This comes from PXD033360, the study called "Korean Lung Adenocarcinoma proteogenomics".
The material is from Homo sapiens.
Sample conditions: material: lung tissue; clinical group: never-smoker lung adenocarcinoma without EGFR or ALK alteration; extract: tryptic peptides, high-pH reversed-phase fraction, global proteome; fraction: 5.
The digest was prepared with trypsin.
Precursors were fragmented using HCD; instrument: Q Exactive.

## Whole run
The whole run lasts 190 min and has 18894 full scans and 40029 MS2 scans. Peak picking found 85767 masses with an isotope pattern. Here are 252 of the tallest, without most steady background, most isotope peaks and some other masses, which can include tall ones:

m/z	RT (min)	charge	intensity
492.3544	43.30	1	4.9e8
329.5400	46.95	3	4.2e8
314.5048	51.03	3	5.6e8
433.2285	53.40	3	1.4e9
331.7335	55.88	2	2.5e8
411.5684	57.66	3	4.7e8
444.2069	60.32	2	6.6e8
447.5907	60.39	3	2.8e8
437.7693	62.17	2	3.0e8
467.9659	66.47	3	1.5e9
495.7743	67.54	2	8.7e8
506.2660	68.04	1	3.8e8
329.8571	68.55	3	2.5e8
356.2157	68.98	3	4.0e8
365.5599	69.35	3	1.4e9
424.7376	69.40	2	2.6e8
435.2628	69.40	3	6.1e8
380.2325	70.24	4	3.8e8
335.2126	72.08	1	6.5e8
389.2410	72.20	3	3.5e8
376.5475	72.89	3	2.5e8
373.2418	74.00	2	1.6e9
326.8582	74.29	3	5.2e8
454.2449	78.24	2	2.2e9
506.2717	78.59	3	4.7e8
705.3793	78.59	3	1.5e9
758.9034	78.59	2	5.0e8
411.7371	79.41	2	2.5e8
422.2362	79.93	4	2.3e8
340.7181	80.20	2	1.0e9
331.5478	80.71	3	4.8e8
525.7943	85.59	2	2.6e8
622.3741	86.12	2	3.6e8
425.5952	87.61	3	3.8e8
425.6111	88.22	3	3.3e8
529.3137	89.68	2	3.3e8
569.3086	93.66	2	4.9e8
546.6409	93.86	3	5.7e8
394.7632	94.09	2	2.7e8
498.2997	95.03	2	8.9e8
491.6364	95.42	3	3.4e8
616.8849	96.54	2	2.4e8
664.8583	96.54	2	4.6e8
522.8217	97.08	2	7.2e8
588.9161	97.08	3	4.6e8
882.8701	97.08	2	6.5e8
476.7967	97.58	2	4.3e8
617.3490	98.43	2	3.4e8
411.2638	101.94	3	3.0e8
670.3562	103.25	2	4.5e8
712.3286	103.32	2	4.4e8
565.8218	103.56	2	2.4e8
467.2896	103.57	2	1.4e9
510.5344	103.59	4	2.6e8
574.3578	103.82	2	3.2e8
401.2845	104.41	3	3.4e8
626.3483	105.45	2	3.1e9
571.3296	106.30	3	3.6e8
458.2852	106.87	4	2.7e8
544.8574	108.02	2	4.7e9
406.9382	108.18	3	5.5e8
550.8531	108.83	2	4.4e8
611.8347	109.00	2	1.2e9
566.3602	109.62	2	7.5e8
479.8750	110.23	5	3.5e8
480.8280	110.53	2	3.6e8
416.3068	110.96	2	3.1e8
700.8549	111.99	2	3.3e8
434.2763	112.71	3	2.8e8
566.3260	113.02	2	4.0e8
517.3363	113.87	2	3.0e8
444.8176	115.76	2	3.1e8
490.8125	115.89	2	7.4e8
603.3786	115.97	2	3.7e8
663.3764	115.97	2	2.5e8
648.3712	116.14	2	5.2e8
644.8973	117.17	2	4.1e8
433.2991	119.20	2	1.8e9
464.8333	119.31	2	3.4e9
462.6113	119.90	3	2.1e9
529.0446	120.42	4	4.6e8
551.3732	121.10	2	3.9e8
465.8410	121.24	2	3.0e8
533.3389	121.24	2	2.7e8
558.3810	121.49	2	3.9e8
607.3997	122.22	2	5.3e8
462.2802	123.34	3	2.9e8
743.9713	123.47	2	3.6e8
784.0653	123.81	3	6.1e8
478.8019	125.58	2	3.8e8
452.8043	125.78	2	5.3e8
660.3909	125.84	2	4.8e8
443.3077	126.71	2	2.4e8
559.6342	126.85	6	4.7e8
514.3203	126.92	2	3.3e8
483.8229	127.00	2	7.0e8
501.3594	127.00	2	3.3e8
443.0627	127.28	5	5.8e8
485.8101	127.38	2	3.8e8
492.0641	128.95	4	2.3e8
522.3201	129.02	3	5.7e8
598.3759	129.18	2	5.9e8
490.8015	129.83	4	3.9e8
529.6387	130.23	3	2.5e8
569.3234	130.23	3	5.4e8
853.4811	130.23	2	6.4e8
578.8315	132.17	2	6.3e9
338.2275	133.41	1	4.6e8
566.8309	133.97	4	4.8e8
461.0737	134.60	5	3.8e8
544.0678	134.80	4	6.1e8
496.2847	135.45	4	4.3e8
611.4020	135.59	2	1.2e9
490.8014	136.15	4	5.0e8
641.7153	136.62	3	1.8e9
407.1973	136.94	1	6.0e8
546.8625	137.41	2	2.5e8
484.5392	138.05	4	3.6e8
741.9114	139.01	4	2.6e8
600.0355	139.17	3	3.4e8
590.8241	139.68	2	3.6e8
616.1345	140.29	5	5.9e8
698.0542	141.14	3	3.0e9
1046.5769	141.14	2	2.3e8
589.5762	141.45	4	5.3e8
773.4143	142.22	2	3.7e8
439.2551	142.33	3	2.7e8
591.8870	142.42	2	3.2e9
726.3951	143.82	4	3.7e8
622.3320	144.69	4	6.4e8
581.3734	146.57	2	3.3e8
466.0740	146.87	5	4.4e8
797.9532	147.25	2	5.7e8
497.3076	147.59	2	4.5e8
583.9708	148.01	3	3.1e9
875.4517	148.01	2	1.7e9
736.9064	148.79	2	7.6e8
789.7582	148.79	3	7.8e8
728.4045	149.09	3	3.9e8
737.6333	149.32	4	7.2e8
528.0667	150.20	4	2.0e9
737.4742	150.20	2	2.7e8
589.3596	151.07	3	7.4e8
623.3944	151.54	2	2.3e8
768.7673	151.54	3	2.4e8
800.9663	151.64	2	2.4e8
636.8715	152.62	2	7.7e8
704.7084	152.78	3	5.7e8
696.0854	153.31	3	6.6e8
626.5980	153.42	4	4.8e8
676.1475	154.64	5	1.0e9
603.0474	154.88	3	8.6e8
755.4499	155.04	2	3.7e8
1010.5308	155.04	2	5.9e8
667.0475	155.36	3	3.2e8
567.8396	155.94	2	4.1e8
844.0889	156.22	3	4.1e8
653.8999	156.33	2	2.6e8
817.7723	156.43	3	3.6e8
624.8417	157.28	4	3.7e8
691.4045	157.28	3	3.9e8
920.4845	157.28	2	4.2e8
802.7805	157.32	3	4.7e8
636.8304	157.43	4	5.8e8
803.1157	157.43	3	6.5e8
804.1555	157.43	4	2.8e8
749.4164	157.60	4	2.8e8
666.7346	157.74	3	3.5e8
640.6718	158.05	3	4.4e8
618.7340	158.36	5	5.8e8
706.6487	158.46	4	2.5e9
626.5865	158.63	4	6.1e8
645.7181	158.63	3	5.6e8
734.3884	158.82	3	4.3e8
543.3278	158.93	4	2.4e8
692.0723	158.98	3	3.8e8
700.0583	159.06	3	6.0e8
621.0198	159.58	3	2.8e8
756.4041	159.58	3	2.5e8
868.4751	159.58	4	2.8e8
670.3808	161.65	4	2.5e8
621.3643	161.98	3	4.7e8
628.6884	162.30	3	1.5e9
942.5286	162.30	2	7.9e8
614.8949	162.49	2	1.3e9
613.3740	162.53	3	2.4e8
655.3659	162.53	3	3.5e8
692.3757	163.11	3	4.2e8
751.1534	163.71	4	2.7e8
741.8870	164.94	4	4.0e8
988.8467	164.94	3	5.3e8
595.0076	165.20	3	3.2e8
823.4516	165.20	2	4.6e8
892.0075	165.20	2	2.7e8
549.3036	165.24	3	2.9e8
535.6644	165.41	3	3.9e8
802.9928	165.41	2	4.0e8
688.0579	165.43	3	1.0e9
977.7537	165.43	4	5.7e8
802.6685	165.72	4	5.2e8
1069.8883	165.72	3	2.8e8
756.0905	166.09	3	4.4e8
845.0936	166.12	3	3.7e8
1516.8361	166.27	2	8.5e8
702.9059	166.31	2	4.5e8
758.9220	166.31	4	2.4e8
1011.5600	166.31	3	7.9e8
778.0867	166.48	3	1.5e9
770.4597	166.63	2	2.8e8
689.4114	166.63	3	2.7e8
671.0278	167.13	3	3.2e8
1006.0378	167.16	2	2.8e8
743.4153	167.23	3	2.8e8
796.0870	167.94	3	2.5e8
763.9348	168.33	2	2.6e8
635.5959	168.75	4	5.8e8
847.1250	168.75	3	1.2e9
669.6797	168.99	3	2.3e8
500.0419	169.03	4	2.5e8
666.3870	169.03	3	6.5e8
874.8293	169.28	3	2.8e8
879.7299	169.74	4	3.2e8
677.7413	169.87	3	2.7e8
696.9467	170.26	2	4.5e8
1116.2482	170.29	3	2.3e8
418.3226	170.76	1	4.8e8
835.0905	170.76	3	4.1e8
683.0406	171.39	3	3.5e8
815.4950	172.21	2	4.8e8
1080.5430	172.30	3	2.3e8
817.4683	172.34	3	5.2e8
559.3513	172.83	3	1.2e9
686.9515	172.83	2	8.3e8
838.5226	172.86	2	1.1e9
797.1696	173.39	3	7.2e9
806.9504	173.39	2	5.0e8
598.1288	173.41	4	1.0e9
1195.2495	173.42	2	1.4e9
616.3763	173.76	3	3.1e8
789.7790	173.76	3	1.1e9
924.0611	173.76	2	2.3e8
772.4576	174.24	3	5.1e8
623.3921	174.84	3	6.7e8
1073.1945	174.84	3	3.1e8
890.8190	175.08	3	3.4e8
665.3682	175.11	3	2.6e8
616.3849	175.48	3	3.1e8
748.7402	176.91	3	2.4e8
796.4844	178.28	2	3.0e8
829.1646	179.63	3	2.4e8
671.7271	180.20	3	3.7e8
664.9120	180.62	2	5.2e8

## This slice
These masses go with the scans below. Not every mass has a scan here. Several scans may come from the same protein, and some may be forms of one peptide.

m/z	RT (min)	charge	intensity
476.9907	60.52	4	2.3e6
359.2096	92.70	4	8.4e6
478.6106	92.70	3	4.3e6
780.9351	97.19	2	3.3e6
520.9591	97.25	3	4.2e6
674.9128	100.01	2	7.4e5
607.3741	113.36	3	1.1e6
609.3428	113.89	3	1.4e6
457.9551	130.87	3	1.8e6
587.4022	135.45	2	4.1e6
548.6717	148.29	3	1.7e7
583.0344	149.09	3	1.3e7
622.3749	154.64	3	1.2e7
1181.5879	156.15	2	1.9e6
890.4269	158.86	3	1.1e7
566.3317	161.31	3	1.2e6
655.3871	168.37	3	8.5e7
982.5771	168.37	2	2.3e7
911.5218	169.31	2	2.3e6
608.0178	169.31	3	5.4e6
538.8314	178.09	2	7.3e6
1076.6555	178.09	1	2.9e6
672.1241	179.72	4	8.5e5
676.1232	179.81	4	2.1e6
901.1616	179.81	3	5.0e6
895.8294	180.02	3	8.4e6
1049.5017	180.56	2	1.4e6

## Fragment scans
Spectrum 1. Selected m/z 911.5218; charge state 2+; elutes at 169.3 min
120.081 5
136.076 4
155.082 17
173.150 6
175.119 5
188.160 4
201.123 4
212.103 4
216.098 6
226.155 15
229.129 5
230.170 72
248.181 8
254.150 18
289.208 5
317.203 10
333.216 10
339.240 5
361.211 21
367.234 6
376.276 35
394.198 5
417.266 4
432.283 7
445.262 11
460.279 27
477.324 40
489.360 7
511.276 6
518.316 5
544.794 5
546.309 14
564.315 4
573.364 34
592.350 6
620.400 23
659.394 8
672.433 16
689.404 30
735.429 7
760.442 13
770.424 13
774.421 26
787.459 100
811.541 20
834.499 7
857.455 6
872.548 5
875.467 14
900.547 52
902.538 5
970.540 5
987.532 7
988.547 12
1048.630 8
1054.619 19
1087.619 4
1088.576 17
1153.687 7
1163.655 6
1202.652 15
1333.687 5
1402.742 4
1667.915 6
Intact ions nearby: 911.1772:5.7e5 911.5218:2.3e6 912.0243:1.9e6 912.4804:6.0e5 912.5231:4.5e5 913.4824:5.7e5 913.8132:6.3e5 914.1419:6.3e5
Labelled peaks:
mz,ion
230.170,intact tag
376.276,y1
689.404,y10^2+
774.421,b5
620.400,y3
1202.652,b9
546.309,b3
875.467,b6
988.547,b7
445.262,b2
317.203,b1
1048.630,y7
659.394,b4
489.360,y2
735.429,y4
834.499,y5
1163.655,y8
857.455,b6-H2O
518.316,a3
1333.687,b10
970.540,b7-H2O
289.208,a1
1087.619,b8
417.266,a2
Candidates:
1. [+229.1629]-SQTIDTIVDMIK[+229.1629] | 0.99

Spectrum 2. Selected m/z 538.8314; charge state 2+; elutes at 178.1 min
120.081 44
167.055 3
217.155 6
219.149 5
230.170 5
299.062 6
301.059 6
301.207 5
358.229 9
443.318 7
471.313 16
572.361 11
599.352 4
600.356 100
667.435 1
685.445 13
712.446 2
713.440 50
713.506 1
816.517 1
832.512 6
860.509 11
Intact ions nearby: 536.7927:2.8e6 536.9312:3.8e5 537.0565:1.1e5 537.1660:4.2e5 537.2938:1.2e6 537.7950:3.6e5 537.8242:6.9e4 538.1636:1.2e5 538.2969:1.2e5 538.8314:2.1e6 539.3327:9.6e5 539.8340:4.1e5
Labelled peaks:
mz,ion
600.356,b4
713.440,b5
120.081,imm. F
471.313,b3
685.445,a5
572.361,a4
860.509,b6
358.229,b2
443.318,a3
217.155,y2
832.512,a6
230.170,intact tag
301.207,b1
Candidates:
1. [+229.1629]-AGIEIFVV | 0.99

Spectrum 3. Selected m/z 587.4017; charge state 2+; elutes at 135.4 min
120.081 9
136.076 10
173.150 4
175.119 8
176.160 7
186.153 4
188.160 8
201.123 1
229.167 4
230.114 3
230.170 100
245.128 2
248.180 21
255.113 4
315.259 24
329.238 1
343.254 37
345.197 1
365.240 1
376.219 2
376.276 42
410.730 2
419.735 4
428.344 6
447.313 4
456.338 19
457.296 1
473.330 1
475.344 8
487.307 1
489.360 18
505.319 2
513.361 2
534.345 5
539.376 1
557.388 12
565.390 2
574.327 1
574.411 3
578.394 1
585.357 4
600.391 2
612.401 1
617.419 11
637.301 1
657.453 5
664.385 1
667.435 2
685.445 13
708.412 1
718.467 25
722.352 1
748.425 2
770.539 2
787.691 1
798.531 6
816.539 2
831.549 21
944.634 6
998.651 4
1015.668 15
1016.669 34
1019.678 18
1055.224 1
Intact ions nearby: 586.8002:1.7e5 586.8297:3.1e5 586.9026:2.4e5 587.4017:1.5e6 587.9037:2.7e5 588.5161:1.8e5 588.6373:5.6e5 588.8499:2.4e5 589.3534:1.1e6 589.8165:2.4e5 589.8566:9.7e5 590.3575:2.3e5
Labelled peaks:
mz,ion
230.170,intact tag
376.276,y1
343.254,b1
718.467,y5
315.259,a1
831.549,y6
456.338,b2
489.360,y2
685.445,b5
557.388,b3
617.419,y4
428.344,a2
798.531,b6
657.453,a5
230.114,internal TAG
600.391,y4-NH3
667.435,b5-H2O
770.539,a6
578.394,precursor-H2O^2+
539.376,b3-H2O
Candidates:
1. [+229.1629]-LITAGIK[+229.1629] | 0.60

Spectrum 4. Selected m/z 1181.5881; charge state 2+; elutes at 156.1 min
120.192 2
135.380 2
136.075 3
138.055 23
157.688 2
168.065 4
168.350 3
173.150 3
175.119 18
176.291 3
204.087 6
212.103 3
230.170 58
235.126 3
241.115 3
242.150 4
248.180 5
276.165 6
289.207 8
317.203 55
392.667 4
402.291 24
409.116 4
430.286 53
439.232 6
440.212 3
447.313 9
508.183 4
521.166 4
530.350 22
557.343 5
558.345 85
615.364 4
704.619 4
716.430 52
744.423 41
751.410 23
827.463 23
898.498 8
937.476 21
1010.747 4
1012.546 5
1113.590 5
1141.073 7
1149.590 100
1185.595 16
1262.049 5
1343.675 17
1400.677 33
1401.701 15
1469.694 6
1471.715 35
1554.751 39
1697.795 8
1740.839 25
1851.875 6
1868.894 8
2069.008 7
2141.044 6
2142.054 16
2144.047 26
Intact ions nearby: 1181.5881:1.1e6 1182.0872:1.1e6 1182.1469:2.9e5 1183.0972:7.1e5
Labelled peaks:
mz,ion
1149.590,precursor-CH4SO^2+
558.345,b3
230.170,intact tag
317.203,b1
430.286,b2
716.430,a4
744.423,b4
1554.751,y15-CH4SO
1471.715,y14
1400.677,y13
1740.839,y16-CH4SO
402.291,a2
751.410,y6
827.463,b5-CH4SO
530.350,a3
937.476,y8
175.119,y1
1343.675,y12
1185.595,y10
1868.894,y17-CH4SO
289.207,a1
898.498,b6-CH4SO
2069.008,b17-H2O
439.232,y3
276.165,y2
1113.590,b9-CH4SO
1012.546,b8-CH4SO
242.150,internal LQ
136.075,imm. Y
Candidates:
1. [+229.1629]-SLQWM[+15.9949]AGGTFTGEALQYTR | 0.99

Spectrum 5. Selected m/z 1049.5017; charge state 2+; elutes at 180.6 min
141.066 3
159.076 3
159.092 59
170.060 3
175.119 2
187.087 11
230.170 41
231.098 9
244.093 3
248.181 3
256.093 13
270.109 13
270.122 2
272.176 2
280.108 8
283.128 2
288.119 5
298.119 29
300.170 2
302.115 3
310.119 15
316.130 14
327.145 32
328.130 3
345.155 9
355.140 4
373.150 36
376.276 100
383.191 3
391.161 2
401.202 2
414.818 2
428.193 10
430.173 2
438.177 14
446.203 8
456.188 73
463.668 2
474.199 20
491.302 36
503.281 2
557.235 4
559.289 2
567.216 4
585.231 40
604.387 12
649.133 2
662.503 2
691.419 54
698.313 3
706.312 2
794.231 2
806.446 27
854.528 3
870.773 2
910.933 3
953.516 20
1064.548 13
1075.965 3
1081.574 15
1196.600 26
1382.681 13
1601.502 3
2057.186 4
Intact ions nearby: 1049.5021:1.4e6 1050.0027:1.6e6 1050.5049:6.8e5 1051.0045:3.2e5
Labelled peaks:
mz,ion
376.276,y1
456.188,b4-H2O
159.092,imm. W
691.419,y4
230.170,intact tag
585.231,b5-H2O
373.150,b3
491.302,y2
298.119,b2-H2O
806.446,y5
1196.600,y8
474.199,b4
953.516,y6
1081.574,y7
316.130,b2
1064.548,y7-NH3
270.109,internal GTE-H2O
1382.681,y9
604.387,y3
231.098,internal TE
345.155,a3
446.203,a4
288.119,internal GTE
355.140,b3-H2O
141.066,internal GT-H2O
159.076,internal GT
698.313,b6-H2O
302.115,internal WD
244.093,internal DQ
300.170,internal LW
401.202,internal GTEL
430.173,internal WDQ
272.176,internal LW-CO
391.161,internal DQF
Candidates:
1. [+42.0106]-SWGTELWDQFDSLDK[+229.1629] | 0.99

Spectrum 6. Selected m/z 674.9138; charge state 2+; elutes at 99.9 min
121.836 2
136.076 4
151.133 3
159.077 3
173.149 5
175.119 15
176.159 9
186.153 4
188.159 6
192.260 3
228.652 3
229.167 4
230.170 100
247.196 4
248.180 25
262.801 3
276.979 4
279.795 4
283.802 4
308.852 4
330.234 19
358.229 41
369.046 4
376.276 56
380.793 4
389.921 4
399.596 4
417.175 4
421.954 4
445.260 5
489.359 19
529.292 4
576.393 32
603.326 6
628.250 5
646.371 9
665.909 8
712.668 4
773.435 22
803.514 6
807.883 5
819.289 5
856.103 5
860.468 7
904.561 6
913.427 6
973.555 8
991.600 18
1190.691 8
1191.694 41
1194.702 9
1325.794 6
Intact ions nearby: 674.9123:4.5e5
Labelled peaks:
mz,ion
230.170,intact tag
376.276,y1
358.229,b1
576.393,y3
773.435,b6
330.234,a1
489.359,y2
991.600,y8
973.555,b8
665.909,precursor-H2O^2+
860.468,b7
803.514,y6
904.561,y7
603.326,b4
445.260,b2
159.077,internal TG
Candidates:
1. [+229.1629]-QSTGAVSLK[+229.1629] | 0.99

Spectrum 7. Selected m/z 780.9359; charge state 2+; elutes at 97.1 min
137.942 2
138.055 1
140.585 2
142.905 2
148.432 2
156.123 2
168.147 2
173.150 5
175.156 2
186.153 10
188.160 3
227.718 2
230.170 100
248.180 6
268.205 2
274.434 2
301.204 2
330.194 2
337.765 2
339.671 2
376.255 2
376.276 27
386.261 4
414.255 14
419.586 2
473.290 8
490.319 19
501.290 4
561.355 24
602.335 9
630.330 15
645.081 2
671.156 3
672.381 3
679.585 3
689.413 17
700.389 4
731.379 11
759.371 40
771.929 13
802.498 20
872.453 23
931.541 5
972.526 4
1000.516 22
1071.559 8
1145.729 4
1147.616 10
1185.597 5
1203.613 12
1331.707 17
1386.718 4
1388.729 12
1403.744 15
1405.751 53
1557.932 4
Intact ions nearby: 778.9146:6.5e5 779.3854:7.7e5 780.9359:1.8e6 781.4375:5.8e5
Labelled peaks:
mz,ion
230.170,intact tag
759.371,b5
376.276,y1
561.355,y3
872.453,b6
1000.516,b7
802.498,y5
490.319,y2
689.413,y4
630.330,b4
414.255,b2
771.929,precursor-H2O^2+
731.379,a5
1147.616,y8
602.335,a4
1071.559,b8
473.290,a3
1185.597,b9
931.541,y6
386.261,a2
972.526,a7
501.290,b3
Candidates:
1. [+229.1629]-PSSEELQANK[+229.1629] | 0.99

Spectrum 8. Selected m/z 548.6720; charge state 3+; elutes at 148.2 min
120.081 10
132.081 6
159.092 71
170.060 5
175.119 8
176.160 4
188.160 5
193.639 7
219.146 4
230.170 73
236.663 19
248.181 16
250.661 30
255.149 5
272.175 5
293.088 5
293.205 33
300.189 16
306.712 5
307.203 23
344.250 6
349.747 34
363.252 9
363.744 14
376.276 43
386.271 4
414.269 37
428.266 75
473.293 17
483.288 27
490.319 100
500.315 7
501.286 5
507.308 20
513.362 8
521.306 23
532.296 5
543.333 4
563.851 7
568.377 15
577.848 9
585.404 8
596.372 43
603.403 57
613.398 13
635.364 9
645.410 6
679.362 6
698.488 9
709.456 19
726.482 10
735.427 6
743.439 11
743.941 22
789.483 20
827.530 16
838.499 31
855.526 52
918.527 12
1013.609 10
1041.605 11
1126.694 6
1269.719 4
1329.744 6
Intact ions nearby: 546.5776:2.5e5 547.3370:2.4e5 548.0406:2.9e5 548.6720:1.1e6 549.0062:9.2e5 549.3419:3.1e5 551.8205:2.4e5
Labelled peaks:
mz,ion
490.319,y2
428.266,b5^2+
230.170,intact tag
159.092,imm. W
603.403,y3
855.526,b5
376.276,y1
596.372,b3-NH3
838.499,b5-NH3
250.661,b2^2+
483.288,b2-NH3
521.306,b6^2+
307.203,b3^2+
789.483,y4
507.308,y6-H2O^2+
709.456,b4-NH3
473.293,y2-NH3
827.530,a5
363.744,b4^2+
613.398,b3
918.527,y5
1041.605,b6
726.482,b4
1013.609,a6
577.848,b7^2+
698.488,a4
585.404,a3
500.315,b2
193.639,b1^2+
386.271,b1
Candidates:
1. [+229.1629]-RNLIEWLNK[+229.1629] | 0.99

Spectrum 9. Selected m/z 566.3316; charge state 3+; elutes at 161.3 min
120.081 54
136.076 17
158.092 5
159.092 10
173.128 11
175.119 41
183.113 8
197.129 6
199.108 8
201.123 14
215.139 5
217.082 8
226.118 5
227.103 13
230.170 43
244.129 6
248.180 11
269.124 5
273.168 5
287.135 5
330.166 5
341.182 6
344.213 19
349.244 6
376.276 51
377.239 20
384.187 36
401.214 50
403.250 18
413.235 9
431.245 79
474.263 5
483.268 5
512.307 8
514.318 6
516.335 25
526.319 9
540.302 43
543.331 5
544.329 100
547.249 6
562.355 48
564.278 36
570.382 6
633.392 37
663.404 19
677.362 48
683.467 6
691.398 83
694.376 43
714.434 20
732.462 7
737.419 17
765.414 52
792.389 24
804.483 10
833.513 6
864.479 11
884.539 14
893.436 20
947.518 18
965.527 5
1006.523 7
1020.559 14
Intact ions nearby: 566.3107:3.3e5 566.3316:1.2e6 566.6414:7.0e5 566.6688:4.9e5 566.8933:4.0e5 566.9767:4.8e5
Labelled peaks:
mz,ion
120.081,imm. F
765.414,b5
376.276,y1
562.355,y2
230.170,intact tag
694.376,b4
540.302,b2
633.392,y3
377.239,b1
947.518,b7-H2O
737.419,a5
136.076,imm. Y
864.479,b6
159.092,imm. W
512.307,a2
732.462,y4
349.244,a1
833.513,y5
965.527,b7
273.168,y2-NH3^2+
226.118,internal PGA
Candidates:
1. [+229.1629]-FYPGAVTVAWK[+229.1629] | 0.99

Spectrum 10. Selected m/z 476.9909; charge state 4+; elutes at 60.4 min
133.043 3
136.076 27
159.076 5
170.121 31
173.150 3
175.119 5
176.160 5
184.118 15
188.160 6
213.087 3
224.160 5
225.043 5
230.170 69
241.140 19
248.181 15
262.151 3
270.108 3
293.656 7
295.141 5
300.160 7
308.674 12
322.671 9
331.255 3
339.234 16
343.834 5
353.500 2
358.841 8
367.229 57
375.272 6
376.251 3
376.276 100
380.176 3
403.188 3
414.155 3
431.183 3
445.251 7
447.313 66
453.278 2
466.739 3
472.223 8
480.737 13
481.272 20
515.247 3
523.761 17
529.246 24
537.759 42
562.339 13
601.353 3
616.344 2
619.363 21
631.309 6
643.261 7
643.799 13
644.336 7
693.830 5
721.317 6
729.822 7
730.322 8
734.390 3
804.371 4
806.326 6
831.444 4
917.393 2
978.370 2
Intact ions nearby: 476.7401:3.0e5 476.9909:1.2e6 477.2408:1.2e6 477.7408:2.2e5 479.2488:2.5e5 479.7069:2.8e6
Labelled peaks:
mz,ion
376.276,y1
230.170,intact tag
447.313,y2
367.229,b1
537.759,b6^2+
136.076,imm. Y
529.246,b6-NH3^2+
619.363,y4
481.272,b2
241.140,b2^2+
339.234,a1
184.118,b1^2+
562.339,y3
643.799,b8^2+
480.737,b5^2+
322.671,b3^2+
358.841,b6^3+
472.223,b5-NH3^2+
730.322,b10^2+ isotope
644.336,b3
729.822,b10^2+
631.309,y9^2+
224.160,y2^2+
831.444,y6
804.371,b4
431.183,internal C[+57.0215]RN
270.108,internal PDG
734.390,y5
213.087,internal PD
601.353,y4-H2O
133.043,imm. C(cam)
453.278,a2
616.344,a3
Candidates:
1. [+229.1629]-HNYC[+57.0215]RNPDGDAK[+229.1629] | 0.99

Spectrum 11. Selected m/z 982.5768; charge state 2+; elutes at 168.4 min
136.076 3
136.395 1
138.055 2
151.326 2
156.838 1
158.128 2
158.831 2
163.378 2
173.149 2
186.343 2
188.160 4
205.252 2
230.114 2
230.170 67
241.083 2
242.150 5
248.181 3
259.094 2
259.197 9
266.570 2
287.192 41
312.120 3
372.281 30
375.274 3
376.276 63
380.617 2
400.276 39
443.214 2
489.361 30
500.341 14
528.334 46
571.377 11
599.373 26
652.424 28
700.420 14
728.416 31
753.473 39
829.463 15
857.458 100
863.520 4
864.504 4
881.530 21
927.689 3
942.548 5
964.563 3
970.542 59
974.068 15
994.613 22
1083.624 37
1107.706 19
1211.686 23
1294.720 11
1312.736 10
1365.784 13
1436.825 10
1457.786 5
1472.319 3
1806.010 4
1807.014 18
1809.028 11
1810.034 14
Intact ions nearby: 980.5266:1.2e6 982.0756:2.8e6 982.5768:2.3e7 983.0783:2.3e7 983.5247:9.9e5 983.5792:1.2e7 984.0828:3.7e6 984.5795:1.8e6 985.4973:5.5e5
Labelled peaks:
mz,ion
857.458,b6
230.170,intact tag
376.276,y1
970.542,b7
528.334,b3
287.192,b1
753.473,y4
400.276,b2
1083.624,b8
728.416,b5
372.281,a2
489.361,y2
652.424,y3
599.373,b4
1211.686,b9
994.613,y6
881.530,y5
1107.706,y7
974.068,precursor-NH3^2+
829.463,a6
500.341,a3
700.420,a5
1365.784,y9
1294.720,b10-H2O
571.377,a4
1312.736,b10
1436.825,y10
259.197,a1
242.150,internal IQ
942.548,a7
1457.786,b11-H2O
864.504,y5-NH3
863.520,y5-H2O
136.076,imm. Y
443.214,internal AEEI
259.094,internal EE
230.114,internal QT
241.083,internal EE-H2O
Candidates:
1. [+229.1629]-GIQAEEILQTYLK[+229.1629] | 0.99

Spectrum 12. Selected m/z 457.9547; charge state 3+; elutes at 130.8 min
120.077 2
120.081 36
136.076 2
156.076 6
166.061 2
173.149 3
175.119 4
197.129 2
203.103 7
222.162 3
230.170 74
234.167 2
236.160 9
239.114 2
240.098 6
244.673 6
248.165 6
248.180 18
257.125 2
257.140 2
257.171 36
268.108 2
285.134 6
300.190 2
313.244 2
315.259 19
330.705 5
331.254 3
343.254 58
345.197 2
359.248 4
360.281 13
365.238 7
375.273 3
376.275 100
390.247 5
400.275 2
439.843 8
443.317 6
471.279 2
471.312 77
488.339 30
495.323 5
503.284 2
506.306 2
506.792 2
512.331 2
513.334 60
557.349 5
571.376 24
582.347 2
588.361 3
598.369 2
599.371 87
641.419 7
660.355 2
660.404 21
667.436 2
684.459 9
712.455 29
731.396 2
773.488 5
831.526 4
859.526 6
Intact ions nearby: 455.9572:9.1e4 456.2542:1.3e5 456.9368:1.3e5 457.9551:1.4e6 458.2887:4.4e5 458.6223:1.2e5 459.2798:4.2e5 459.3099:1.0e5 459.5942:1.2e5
Labelled peaks:
mz,ion
376.275,y1
599.371,b3
471.312,b2
230.170,intact tag
513.334,y2
343.254,b1
120.081,imm. F
257.171,y2^2+
712.455,b4
571.376,a3
660.404,y3
315.259,a1
684.459,a4
859.526,b5
443.317,a2
285.134,internal FH
330.705,y3^2+
773.488,y4
495.323,y2-H2O
831.526,a5
359.248,y1-NH3
257.125,internal QQ
582.347,b3-NH3
257.140,internal FH-CO
506.792,y6-NH3^2+
Candidates:
1. [+229.1629]-IQQLFHK[+229.1629] | 0.99

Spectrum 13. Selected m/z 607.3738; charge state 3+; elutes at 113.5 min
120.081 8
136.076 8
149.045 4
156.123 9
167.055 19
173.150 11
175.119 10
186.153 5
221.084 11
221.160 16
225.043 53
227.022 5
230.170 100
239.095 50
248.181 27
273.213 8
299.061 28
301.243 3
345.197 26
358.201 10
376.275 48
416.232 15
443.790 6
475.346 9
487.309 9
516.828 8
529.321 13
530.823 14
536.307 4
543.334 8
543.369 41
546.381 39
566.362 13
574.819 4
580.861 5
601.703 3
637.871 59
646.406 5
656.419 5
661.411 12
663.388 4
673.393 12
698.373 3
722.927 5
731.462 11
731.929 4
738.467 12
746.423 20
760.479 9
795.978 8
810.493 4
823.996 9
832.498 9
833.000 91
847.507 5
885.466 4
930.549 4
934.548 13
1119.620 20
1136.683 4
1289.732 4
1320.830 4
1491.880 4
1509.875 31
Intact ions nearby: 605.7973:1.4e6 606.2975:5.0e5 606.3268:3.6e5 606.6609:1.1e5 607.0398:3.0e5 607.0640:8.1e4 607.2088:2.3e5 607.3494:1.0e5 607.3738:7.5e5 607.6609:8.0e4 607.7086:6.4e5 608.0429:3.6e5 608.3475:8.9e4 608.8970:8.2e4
Labelled peaks:
mz,ion
230.170,intact tag
637.871,b8^2+
376.275,y1
546.381,y3
345.197,b1
416.232,b2
530.823,b6^2+
529.321,b3
934.548,y7
673.393,b9^2+
738.467,y10^2+
661.411,y4
487.309,b5^2+
760.479,y5
475.346,y2
443.790,b4^2+
847.507,y6
722.927,b10^2+
646.406,y8^2+
601.703,precursor-NH3^3+
Candidates:
1. [+229.1629]-DALK[+229.1629]SSVDAVK[+229.1629] | 0.99

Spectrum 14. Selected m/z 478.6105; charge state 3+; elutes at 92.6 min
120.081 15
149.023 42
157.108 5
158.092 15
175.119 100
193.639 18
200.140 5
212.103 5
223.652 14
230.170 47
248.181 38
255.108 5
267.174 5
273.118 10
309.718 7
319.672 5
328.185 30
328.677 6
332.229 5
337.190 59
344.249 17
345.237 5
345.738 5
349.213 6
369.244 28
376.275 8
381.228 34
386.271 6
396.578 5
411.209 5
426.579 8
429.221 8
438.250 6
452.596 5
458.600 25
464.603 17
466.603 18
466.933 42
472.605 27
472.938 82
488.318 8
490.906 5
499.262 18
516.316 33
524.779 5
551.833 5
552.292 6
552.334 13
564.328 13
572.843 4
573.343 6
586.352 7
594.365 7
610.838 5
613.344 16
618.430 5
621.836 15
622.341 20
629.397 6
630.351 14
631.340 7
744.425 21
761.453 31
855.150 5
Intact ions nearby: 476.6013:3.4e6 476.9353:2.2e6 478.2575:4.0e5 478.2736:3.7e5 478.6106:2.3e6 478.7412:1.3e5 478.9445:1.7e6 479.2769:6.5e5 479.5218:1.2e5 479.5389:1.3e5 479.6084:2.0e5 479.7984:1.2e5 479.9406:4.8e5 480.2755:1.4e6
Labelled peaks:
mz,ion
175.119,y1
472.938,precursor-NH3^3+
337.190,y5^2+
230.170,intact tag
381.228,b4^2+
516.316,b2-NH3
761.453,b4
328.185,y5-H2O^2+
472.605,precursor-H2O^3+
744.425,b4-NH3
193.639,b1^2+
499.262,internal DNLR
158.092,y1-NH3
120.081,imm. F
630.351,b8^2+
564.328,b7-NH3^2+
273.118,y2-NH3
429.221,y3-NH3
629.397,b3-NH3
328.677,y5-NH3^2+
386.271,b1
438.250,b5^2+
524.779,y8^2+
618.430,a3
157.108,y1-H2O
267.174,b2^2+
572.843,b7^2+
Candidates:
1. [+229.1629]-RFIDNLRDR | 0.99

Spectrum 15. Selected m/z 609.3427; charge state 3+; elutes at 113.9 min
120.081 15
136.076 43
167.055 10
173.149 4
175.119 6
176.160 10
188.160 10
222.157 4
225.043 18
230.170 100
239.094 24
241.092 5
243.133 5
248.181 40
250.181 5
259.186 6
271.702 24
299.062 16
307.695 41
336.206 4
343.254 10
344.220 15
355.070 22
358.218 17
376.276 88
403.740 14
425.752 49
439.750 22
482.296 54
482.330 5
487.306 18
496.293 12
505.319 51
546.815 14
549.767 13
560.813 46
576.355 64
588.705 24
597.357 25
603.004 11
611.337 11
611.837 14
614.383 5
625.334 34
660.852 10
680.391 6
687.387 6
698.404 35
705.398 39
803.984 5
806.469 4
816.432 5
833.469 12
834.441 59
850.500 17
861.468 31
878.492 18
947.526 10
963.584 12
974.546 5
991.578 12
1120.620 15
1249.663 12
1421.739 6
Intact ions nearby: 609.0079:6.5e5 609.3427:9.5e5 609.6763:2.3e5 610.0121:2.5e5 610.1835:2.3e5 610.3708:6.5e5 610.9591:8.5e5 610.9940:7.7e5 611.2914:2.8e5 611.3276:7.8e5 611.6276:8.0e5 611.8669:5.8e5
Labelled peaks:
mz,ion
230.170,intact tag
376.276,y1
576.355,y3
834.441,y5
505.319,y2
560.813,b7^2+
136.076,imm. Y
307.695,b3^2+
705.398,y4
698.404,b4-NH3
625.334,b8^2+
861.468,b5-NH3
597.357,b3-NH3
439.750,b5^2+
878.492,b5
487.306,y2-H2O
358.218,b4^2+
850.500,a5
1120.620,b7
496.293,b6^2+
963.584,a6
1249.663,b8
991.578,b6
603.004,precursor-H2O^3+
947.526,y6
343.254,b1
660.852,b9^2+
687.387,y4-H2O
250.181,b2^2+
816.432,y5-H2O
482.330,b2-NH3
614.383,b3
974.546,b6-NH3
243.133,internal IE
Candidates:
1. [+229.1629]-LRDTYIEEAEK[+229.1629] via the M+1 peak | 0.99

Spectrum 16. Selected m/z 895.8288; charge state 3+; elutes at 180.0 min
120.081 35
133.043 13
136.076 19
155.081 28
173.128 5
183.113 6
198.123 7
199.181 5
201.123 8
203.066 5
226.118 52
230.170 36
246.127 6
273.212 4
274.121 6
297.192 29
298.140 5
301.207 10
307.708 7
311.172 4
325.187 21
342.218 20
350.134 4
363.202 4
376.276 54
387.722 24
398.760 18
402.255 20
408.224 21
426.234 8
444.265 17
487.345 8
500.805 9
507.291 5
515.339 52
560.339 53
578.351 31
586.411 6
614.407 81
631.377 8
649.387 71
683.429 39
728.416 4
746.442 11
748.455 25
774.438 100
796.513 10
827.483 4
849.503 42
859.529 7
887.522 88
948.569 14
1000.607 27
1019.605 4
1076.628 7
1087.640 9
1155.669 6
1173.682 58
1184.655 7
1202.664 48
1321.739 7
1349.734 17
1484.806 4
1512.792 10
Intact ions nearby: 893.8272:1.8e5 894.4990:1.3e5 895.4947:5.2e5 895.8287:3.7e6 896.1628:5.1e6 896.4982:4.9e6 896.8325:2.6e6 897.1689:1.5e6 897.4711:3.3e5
Labelled peaks:
mz,ion
774.438,b5
887.522,b6
614.407,b4
649.387,y3
1173.682,y9
376.276,y1
560.339,y2-H2O
515.339,b3
226.118,internal PGA
1202.664,b9
849.503,y5
230.170,intact tag
120.081,imm. F
578.351,y2
155.081,internal PG
1000.607,b7
748.455,y4
325.187,internal PGAV
402.255,b2
136.076,imm. Y
1349.734,b10
948.569,y6
133.043,imm. C(cam)
746.442,a5
301.207,b1
1512.792,b11
1087.640,b8
487.345,a3
426.234,internal PGAVT
201.123,internal IS
631.377,y3-H2O
859.529,a6
1184.655,b9-H2O
1076.628,y8
1321.739,a10
1155.669,y9-H2O
246.127,internal C[+57.0215]L-CO
274.121,internal C[+57.0215]L
586.411,a4
183.113,internal IS-H2O
173.128,internal IS-CO
203.066,internal SD
350.134,internal SDF
1484.806,a11
1019.605,y7
273.212,a1
Candidates:
1. [+229.1629]-ATLVC[+57.0215]LISDFYPGAVTVAW[+15.9949]K[+229.1629] | 0.75

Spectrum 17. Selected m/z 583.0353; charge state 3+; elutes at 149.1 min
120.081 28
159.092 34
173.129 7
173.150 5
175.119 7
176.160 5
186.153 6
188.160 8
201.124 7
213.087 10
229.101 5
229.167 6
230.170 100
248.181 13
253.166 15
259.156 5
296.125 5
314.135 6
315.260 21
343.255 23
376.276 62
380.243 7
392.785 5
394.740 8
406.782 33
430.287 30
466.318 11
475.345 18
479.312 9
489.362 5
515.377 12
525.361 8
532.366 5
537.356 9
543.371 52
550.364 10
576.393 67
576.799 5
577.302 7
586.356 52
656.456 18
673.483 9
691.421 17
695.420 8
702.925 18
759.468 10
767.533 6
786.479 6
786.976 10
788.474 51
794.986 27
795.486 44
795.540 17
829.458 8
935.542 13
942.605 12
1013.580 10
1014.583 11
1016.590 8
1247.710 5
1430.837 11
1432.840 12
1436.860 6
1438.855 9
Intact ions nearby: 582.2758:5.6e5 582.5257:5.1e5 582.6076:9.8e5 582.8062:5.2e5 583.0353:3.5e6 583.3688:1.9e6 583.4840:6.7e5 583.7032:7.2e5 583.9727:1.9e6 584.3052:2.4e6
Labelled peaks:
mz,ion
230.170,intact tag
576.393,y3
376.276,y1
543.371,b3
586.356,b8^2+
788.474,y5
406.782,b5^2+
430.287,b2
120.081,imm. F
343.255,b1
315.260,a1
656.456,b4
702.925,y10^2+
475.345,y2
691.421,y4
935.542,y6
515.377,a3
942.605,b6-NH3
213.087,internal PD
525.361,b3-H2O
394.740,y5^2+
201.124,internal SI
173.129,internal SI-CO
314.135,internal PDT
296.125,internal PDT-H2O
Candidates:
1. [+229.1629]-ISIIRFPDTVK[+229.1629] | 0.99

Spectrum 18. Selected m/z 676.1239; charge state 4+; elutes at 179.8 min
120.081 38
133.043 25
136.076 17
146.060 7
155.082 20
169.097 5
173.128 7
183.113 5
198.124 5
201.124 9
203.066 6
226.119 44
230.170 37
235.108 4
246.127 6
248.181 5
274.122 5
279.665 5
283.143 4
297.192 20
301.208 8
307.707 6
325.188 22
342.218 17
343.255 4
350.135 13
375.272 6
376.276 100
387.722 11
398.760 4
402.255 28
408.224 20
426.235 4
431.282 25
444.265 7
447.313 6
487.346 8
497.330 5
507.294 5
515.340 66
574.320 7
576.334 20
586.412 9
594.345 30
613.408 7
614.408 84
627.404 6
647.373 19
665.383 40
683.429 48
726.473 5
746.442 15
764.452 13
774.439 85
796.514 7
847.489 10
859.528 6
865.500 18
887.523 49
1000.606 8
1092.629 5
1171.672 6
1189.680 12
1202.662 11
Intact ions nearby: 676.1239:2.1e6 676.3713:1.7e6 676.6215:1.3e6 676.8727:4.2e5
Labelled peaks:
mz,ion
376.276,y1
774.439,b5
614.408,b4
515.340,b3
887.523,b6
226.119,internal PGA
665.383,y3
120.081,imm. F
230.170,intact tag
594.345,y2
402.255,b2
133.043,imm. C(cam)
325.188,internal PGAV
155.082,internal PG
576.334,y2-H2O
647.373,y3-H2O
865.500,y5
136.076,imm. Y
746.442,y4-H2O
764.452,y4
350.135,internal SDF
1189.680,y9
1202.662,b9
847.489,y5-H2O
201.124,internal IS
586.412,a4
1000.606,b7
487.346,a3
301.208,b1
173.128,internal IS-CO
859.528,a6
203.066,internal SD
246.127,internal C[+57.0215]L-CO
1171.672,y9-H2O
497.330,b3-H2O
183.113,internal IS-H2O
274.122,internal C[+57.0215]L
1092.629,y8
426.235,internal PGAVT
Candidates:
1. [+229.1629]-ATLVC[+57.0215]LISDFYPGAVTVAW[+31.9898]K[+229.1629] | 0.90

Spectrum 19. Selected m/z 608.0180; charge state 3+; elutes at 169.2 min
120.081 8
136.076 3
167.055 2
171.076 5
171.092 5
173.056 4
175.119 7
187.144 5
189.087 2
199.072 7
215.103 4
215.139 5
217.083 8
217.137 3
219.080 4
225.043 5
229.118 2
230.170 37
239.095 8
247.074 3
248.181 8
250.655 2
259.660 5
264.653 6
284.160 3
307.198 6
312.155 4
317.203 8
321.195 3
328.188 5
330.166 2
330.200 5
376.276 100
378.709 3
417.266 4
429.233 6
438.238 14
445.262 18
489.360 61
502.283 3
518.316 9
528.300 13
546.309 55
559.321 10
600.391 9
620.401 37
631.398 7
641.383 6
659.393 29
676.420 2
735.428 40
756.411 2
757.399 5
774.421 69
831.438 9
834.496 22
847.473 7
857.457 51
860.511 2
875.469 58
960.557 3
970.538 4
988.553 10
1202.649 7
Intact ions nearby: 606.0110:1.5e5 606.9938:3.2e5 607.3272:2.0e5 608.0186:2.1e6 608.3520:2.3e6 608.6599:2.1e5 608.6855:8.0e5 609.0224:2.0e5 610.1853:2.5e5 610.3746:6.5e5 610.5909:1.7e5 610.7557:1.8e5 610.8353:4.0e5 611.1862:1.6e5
Same neutral mass as scan 1, in a different charge state and at about the same time. The peaks in common include scan 1's b6, b7, b9, y1, y2, y3, y4 and y5.
Labelled peaks:
mz,ion
376.276,y1
774.421,b5
489.360,y2
875.469,b6
546.309,b3
857.457,b6-H2O
735.428,y4
620.401,y3
230.170,intact tag
659.393,b4
834.496,y5
445.262,b2
528.300,b3-H2O
988.553,b7
518.316,a3
217.083,internal DT
317.203,b1
199.072,internal DT-H2O
631.398,a4
847.473,a6
1202.649,b9
641.383,b4-H2O
429.233,internal DTIV
187.144,internal TI-CO
328.188,internal IVD
215.139,internal TI
757.399,b5-NH3
312.155,internal TID-H2O
219.080,internal DM-CO
417.266,a2
215.103,internal VD
970.538,b7-H2O
960.557,a7
247.074,internal DM
330.166,internal TID
189.087,internal DT-CO
229.118,internal ID
756.411,b5-H2O
Candidates:
1. [+229.1629]-SQTIDTIVDMIK[+229.1629] | 0.99

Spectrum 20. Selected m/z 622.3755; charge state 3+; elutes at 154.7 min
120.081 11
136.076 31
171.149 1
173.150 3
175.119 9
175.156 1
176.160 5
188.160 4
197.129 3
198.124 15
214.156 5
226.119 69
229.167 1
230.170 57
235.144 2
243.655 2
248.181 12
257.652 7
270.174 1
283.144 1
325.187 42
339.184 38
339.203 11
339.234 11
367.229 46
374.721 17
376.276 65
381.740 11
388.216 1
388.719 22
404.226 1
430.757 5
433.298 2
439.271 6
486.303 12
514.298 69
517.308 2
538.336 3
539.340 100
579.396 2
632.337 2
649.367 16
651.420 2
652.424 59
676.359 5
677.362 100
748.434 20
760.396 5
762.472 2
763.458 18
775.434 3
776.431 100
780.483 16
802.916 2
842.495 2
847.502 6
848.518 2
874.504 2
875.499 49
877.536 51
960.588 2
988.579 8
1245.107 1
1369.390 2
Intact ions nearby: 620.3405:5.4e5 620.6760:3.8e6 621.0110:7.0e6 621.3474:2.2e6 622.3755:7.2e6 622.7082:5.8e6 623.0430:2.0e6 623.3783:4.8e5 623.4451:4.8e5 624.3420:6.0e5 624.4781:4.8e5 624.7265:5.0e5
Labelled peaks:
mz,ion
539.340,y2
677.362,b3
776.431,b4
226.119,internal PQ
514.298,b2
376.276,y1
652.424,y3
230.170,intact tag
877.536,y5
875.499,b5
367.229,b1
339.184,b3^2+
136.076,imm. Y
388.719,b4^2+
748.434,a4
763.458,y4-NH3
780.483,y4
649.367,a3
198.124,internal PQ-CO
486.303,a2
120.081,imm. F
339.203,internal IPQ
339.234,a1
988.579,b6
257.652,b2^2+
847.502,a5
439.271,y5^2+
430.757,y5-NH3^2+
762.472,y4-H2O
960.588,a6
270.174,y2^2+
Candidates:
1. [+229.1629]-HFYVVIPQIYK[+229.1629] | 0.99

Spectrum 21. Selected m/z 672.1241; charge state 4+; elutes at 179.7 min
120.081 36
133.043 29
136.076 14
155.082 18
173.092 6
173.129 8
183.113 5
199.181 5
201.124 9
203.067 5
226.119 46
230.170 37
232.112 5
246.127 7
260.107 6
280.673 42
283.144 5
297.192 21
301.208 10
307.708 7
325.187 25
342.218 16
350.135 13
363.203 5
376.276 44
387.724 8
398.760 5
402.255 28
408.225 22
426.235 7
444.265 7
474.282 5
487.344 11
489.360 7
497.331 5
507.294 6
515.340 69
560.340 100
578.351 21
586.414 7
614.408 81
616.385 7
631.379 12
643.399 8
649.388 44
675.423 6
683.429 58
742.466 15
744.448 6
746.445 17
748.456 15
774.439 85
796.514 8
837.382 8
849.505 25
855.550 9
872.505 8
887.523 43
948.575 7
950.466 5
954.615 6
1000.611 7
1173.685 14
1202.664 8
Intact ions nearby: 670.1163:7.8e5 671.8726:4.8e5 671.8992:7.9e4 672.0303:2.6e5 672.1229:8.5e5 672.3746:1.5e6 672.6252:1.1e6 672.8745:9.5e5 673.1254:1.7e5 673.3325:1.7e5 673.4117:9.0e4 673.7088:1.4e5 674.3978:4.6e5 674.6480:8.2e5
Relative to scan 18, the neutral mass is about 16.00 Da lighter. The peaks in common include that scan's b2, b3, b4, b5, b6, b7, b9 and y1. Shifted by that mass: scan 18's y2 to 578.351, y3 to 649.388, y4 to 748.456, y5 to 849.505, y9 to 1173.685.
Labelled peaks:
mz,ion
560.340,y2-H2O
774.439,b5
614.408,b4
515.340,b3
226.119,internal PGA
376.276,y1
649.388,y3
887.523,b6
230.170,intact tag
120.081,imm. F
133.043,imm. C(cam)
402.255,b2
325.187,internal PGAV
849.505,y5
578.351,y2
155.082,internal PG
746.445,a5
748.456,y4
1173.685,y9
136.076,imm. Y
350.135,internal SDF
631.379,y3-H2O
487.344,a3
301.208,b1
201.124,internal IS
1202.664,b9
173.129,internal IS-CO
426.235,internal PGAVT
948.575,y6
1000.611,b7
586.414,a4
260.107,internal VC[+57.0215]
183.113,internal IS-H2O
203.067,internal SD
232.112,internal VC[+57.0215]-CO
497.331,b3-H2O
Candidates:
1. [+229.1629]-ATLVC[+57.0215]LISDFYPGAVTVAW[+15.9949]K[+229.1629] | 0.75

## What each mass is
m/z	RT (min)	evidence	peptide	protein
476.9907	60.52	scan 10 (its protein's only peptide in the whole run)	[+229.1629]-HNYC[+57.0215]RNPDGDAK[+229.1629]	PLAT (rests on one peptide)
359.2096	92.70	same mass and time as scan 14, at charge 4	[+229.1629]-RFIDNLRDR	COL6A1
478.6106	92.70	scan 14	[+229.1629]-RFIDNLRDR	COL6A1
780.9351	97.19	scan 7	[+229.1629]-PSSEELQANK[+229.1629]	Immunoglobulin lambda-1 light chain (P0DOX8) (or a close relative)
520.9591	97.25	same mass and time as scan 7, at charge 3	[+229.1629]-PSSEELQANK[+229.1629]	Immunoglobulin lambda-1 light chain (P0DOX8) (or a close relative)
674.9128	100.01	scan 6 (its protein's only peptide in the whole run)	[+229.1629]-QSTGAVSLK[+229.1629]	CABLES1 (rests on one peptide)
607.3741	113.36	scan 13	[+229.1629]-DALK[+229.1629]SSVDAVK[+229.1629]	COL6A1
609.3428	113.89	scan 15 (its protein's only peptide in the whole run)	[+229.1629]-LRDTYIEEAEK[+229.1629] via the M+1 peak	MTUS1 (rests on one peptide)
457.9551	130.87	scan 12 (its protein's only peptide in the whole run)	[+229.1629]-IQQLFHK[+229.1629]	ANGPTL4 (rests on one peptide)
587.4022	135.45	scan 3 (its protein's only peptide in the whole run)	[+229.1629]-LITAGIK[+229.1629] (uncertain)	EML5, if the peptide is right (rests on one peptide)
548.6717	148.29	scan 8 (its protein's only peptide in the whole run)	[+229.1629]-RNLIEWLNK[+229.1629]	CMBL (rests on one peptide)
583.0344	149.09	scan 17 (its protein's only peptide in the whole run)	[+229.1629]-ISIIRFPDTVK[+229.1629]	NOMO1 (or a close relative) (rests on one peptide)
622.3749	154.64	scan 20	[+229.1629]-HFYVVIPQIYK[+229.1629]	FNBP1L
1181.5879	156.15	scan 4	[+229.1629]-SLQWM[+15.9949]AGGTFTGEALQYTR	COL6A1
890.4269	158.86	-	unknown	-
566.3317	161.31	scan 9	[+229.1629]-FYPGAVTVAWK[+229.1629]	Immunoglobulin lambda-1 light chain (P0DOX8) (or a close relative)
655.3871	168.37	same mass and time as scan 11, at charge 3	[+229.1629]-GIQAEEILQTYLK[+229.1629]	GBP1 (or a close relative)
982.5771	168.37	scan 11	[+229.1629]-GIQAEEILQTYLK[+229.1629]	GBP1 (or a close relative)
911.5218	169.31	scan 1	[+229.1629]-SQTIDTIVDMIK[+229.1629]	COL6A1
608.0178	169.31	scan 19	[+229.1629]-SQTIDTIVDMIK[+229.1629]	COL6A1
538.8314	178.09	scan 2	[+229.1629]-AGIEIFVV	COL6A1
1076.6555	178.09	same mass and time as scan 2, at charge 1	[+229.1629]-AGIEIFVV	COL6A1
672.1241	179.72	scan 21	[+229.1629]-ATLVC[+57.0215]LISDFYPGAVTVAW[+15.9949]K[+229.1629] (uncertain)	Immunoglobulin lambda-1 light chain (P0DOX8) (or a close relative), if the peptide is right
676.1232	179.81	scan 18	[+229.1629]-ATLVC[+57.0215]LISDFYPGAVTVAW[+31.9898]K[+229.1629]	Immunoglobulin lambda-1 light chain (P0DOX8) (or a close relative)
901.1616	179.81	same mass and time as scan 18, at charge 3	[+229.1629]-ATLVC[+57.0215]LISDFYPGAVTVAW[+31.9898]K[+229.1629]	Immunoglobulin lambda-1 light chain (P0DOX8) (or a close relative)
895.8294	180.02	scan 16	[+229.1629]-ATLVC[+57.0215]LISDFYPGAVTVAW[+15.9949]K[+229.1629] (uncertain)	Immunoglobulin lambda-1 light chain (P0DOX8) (or a close relative), if the peptide is right
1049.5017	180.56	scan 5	[+42.0106]-SWGTELWDQFDSLDK[+229.1629]	FNBP1L

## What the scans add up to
- Scans 1, 2, 4, 13, 14 and 19: 5 peptides of Collagen alpha-1(VI) chain (COL6A1, P12109). These scans cover residues 68-76, 111-121, 229-240, 693-711 and 965-972 of its 1028 residues.
- Scans 5 and 20: 2 peptides of Formin-binding protein 1-like (FNBP1L, Q5T0N5). These scans cover residues 2-16 and 203-213 of its 605 residues.
- Scans 7, 9 and 18: 3 peptides of Immunoglobulin lambda-1 light chain (P0DOX8). These scans cover residues 124-153 of its 216 residues. Each could also come from a close relative. Scans 16 and 21 may belong here too.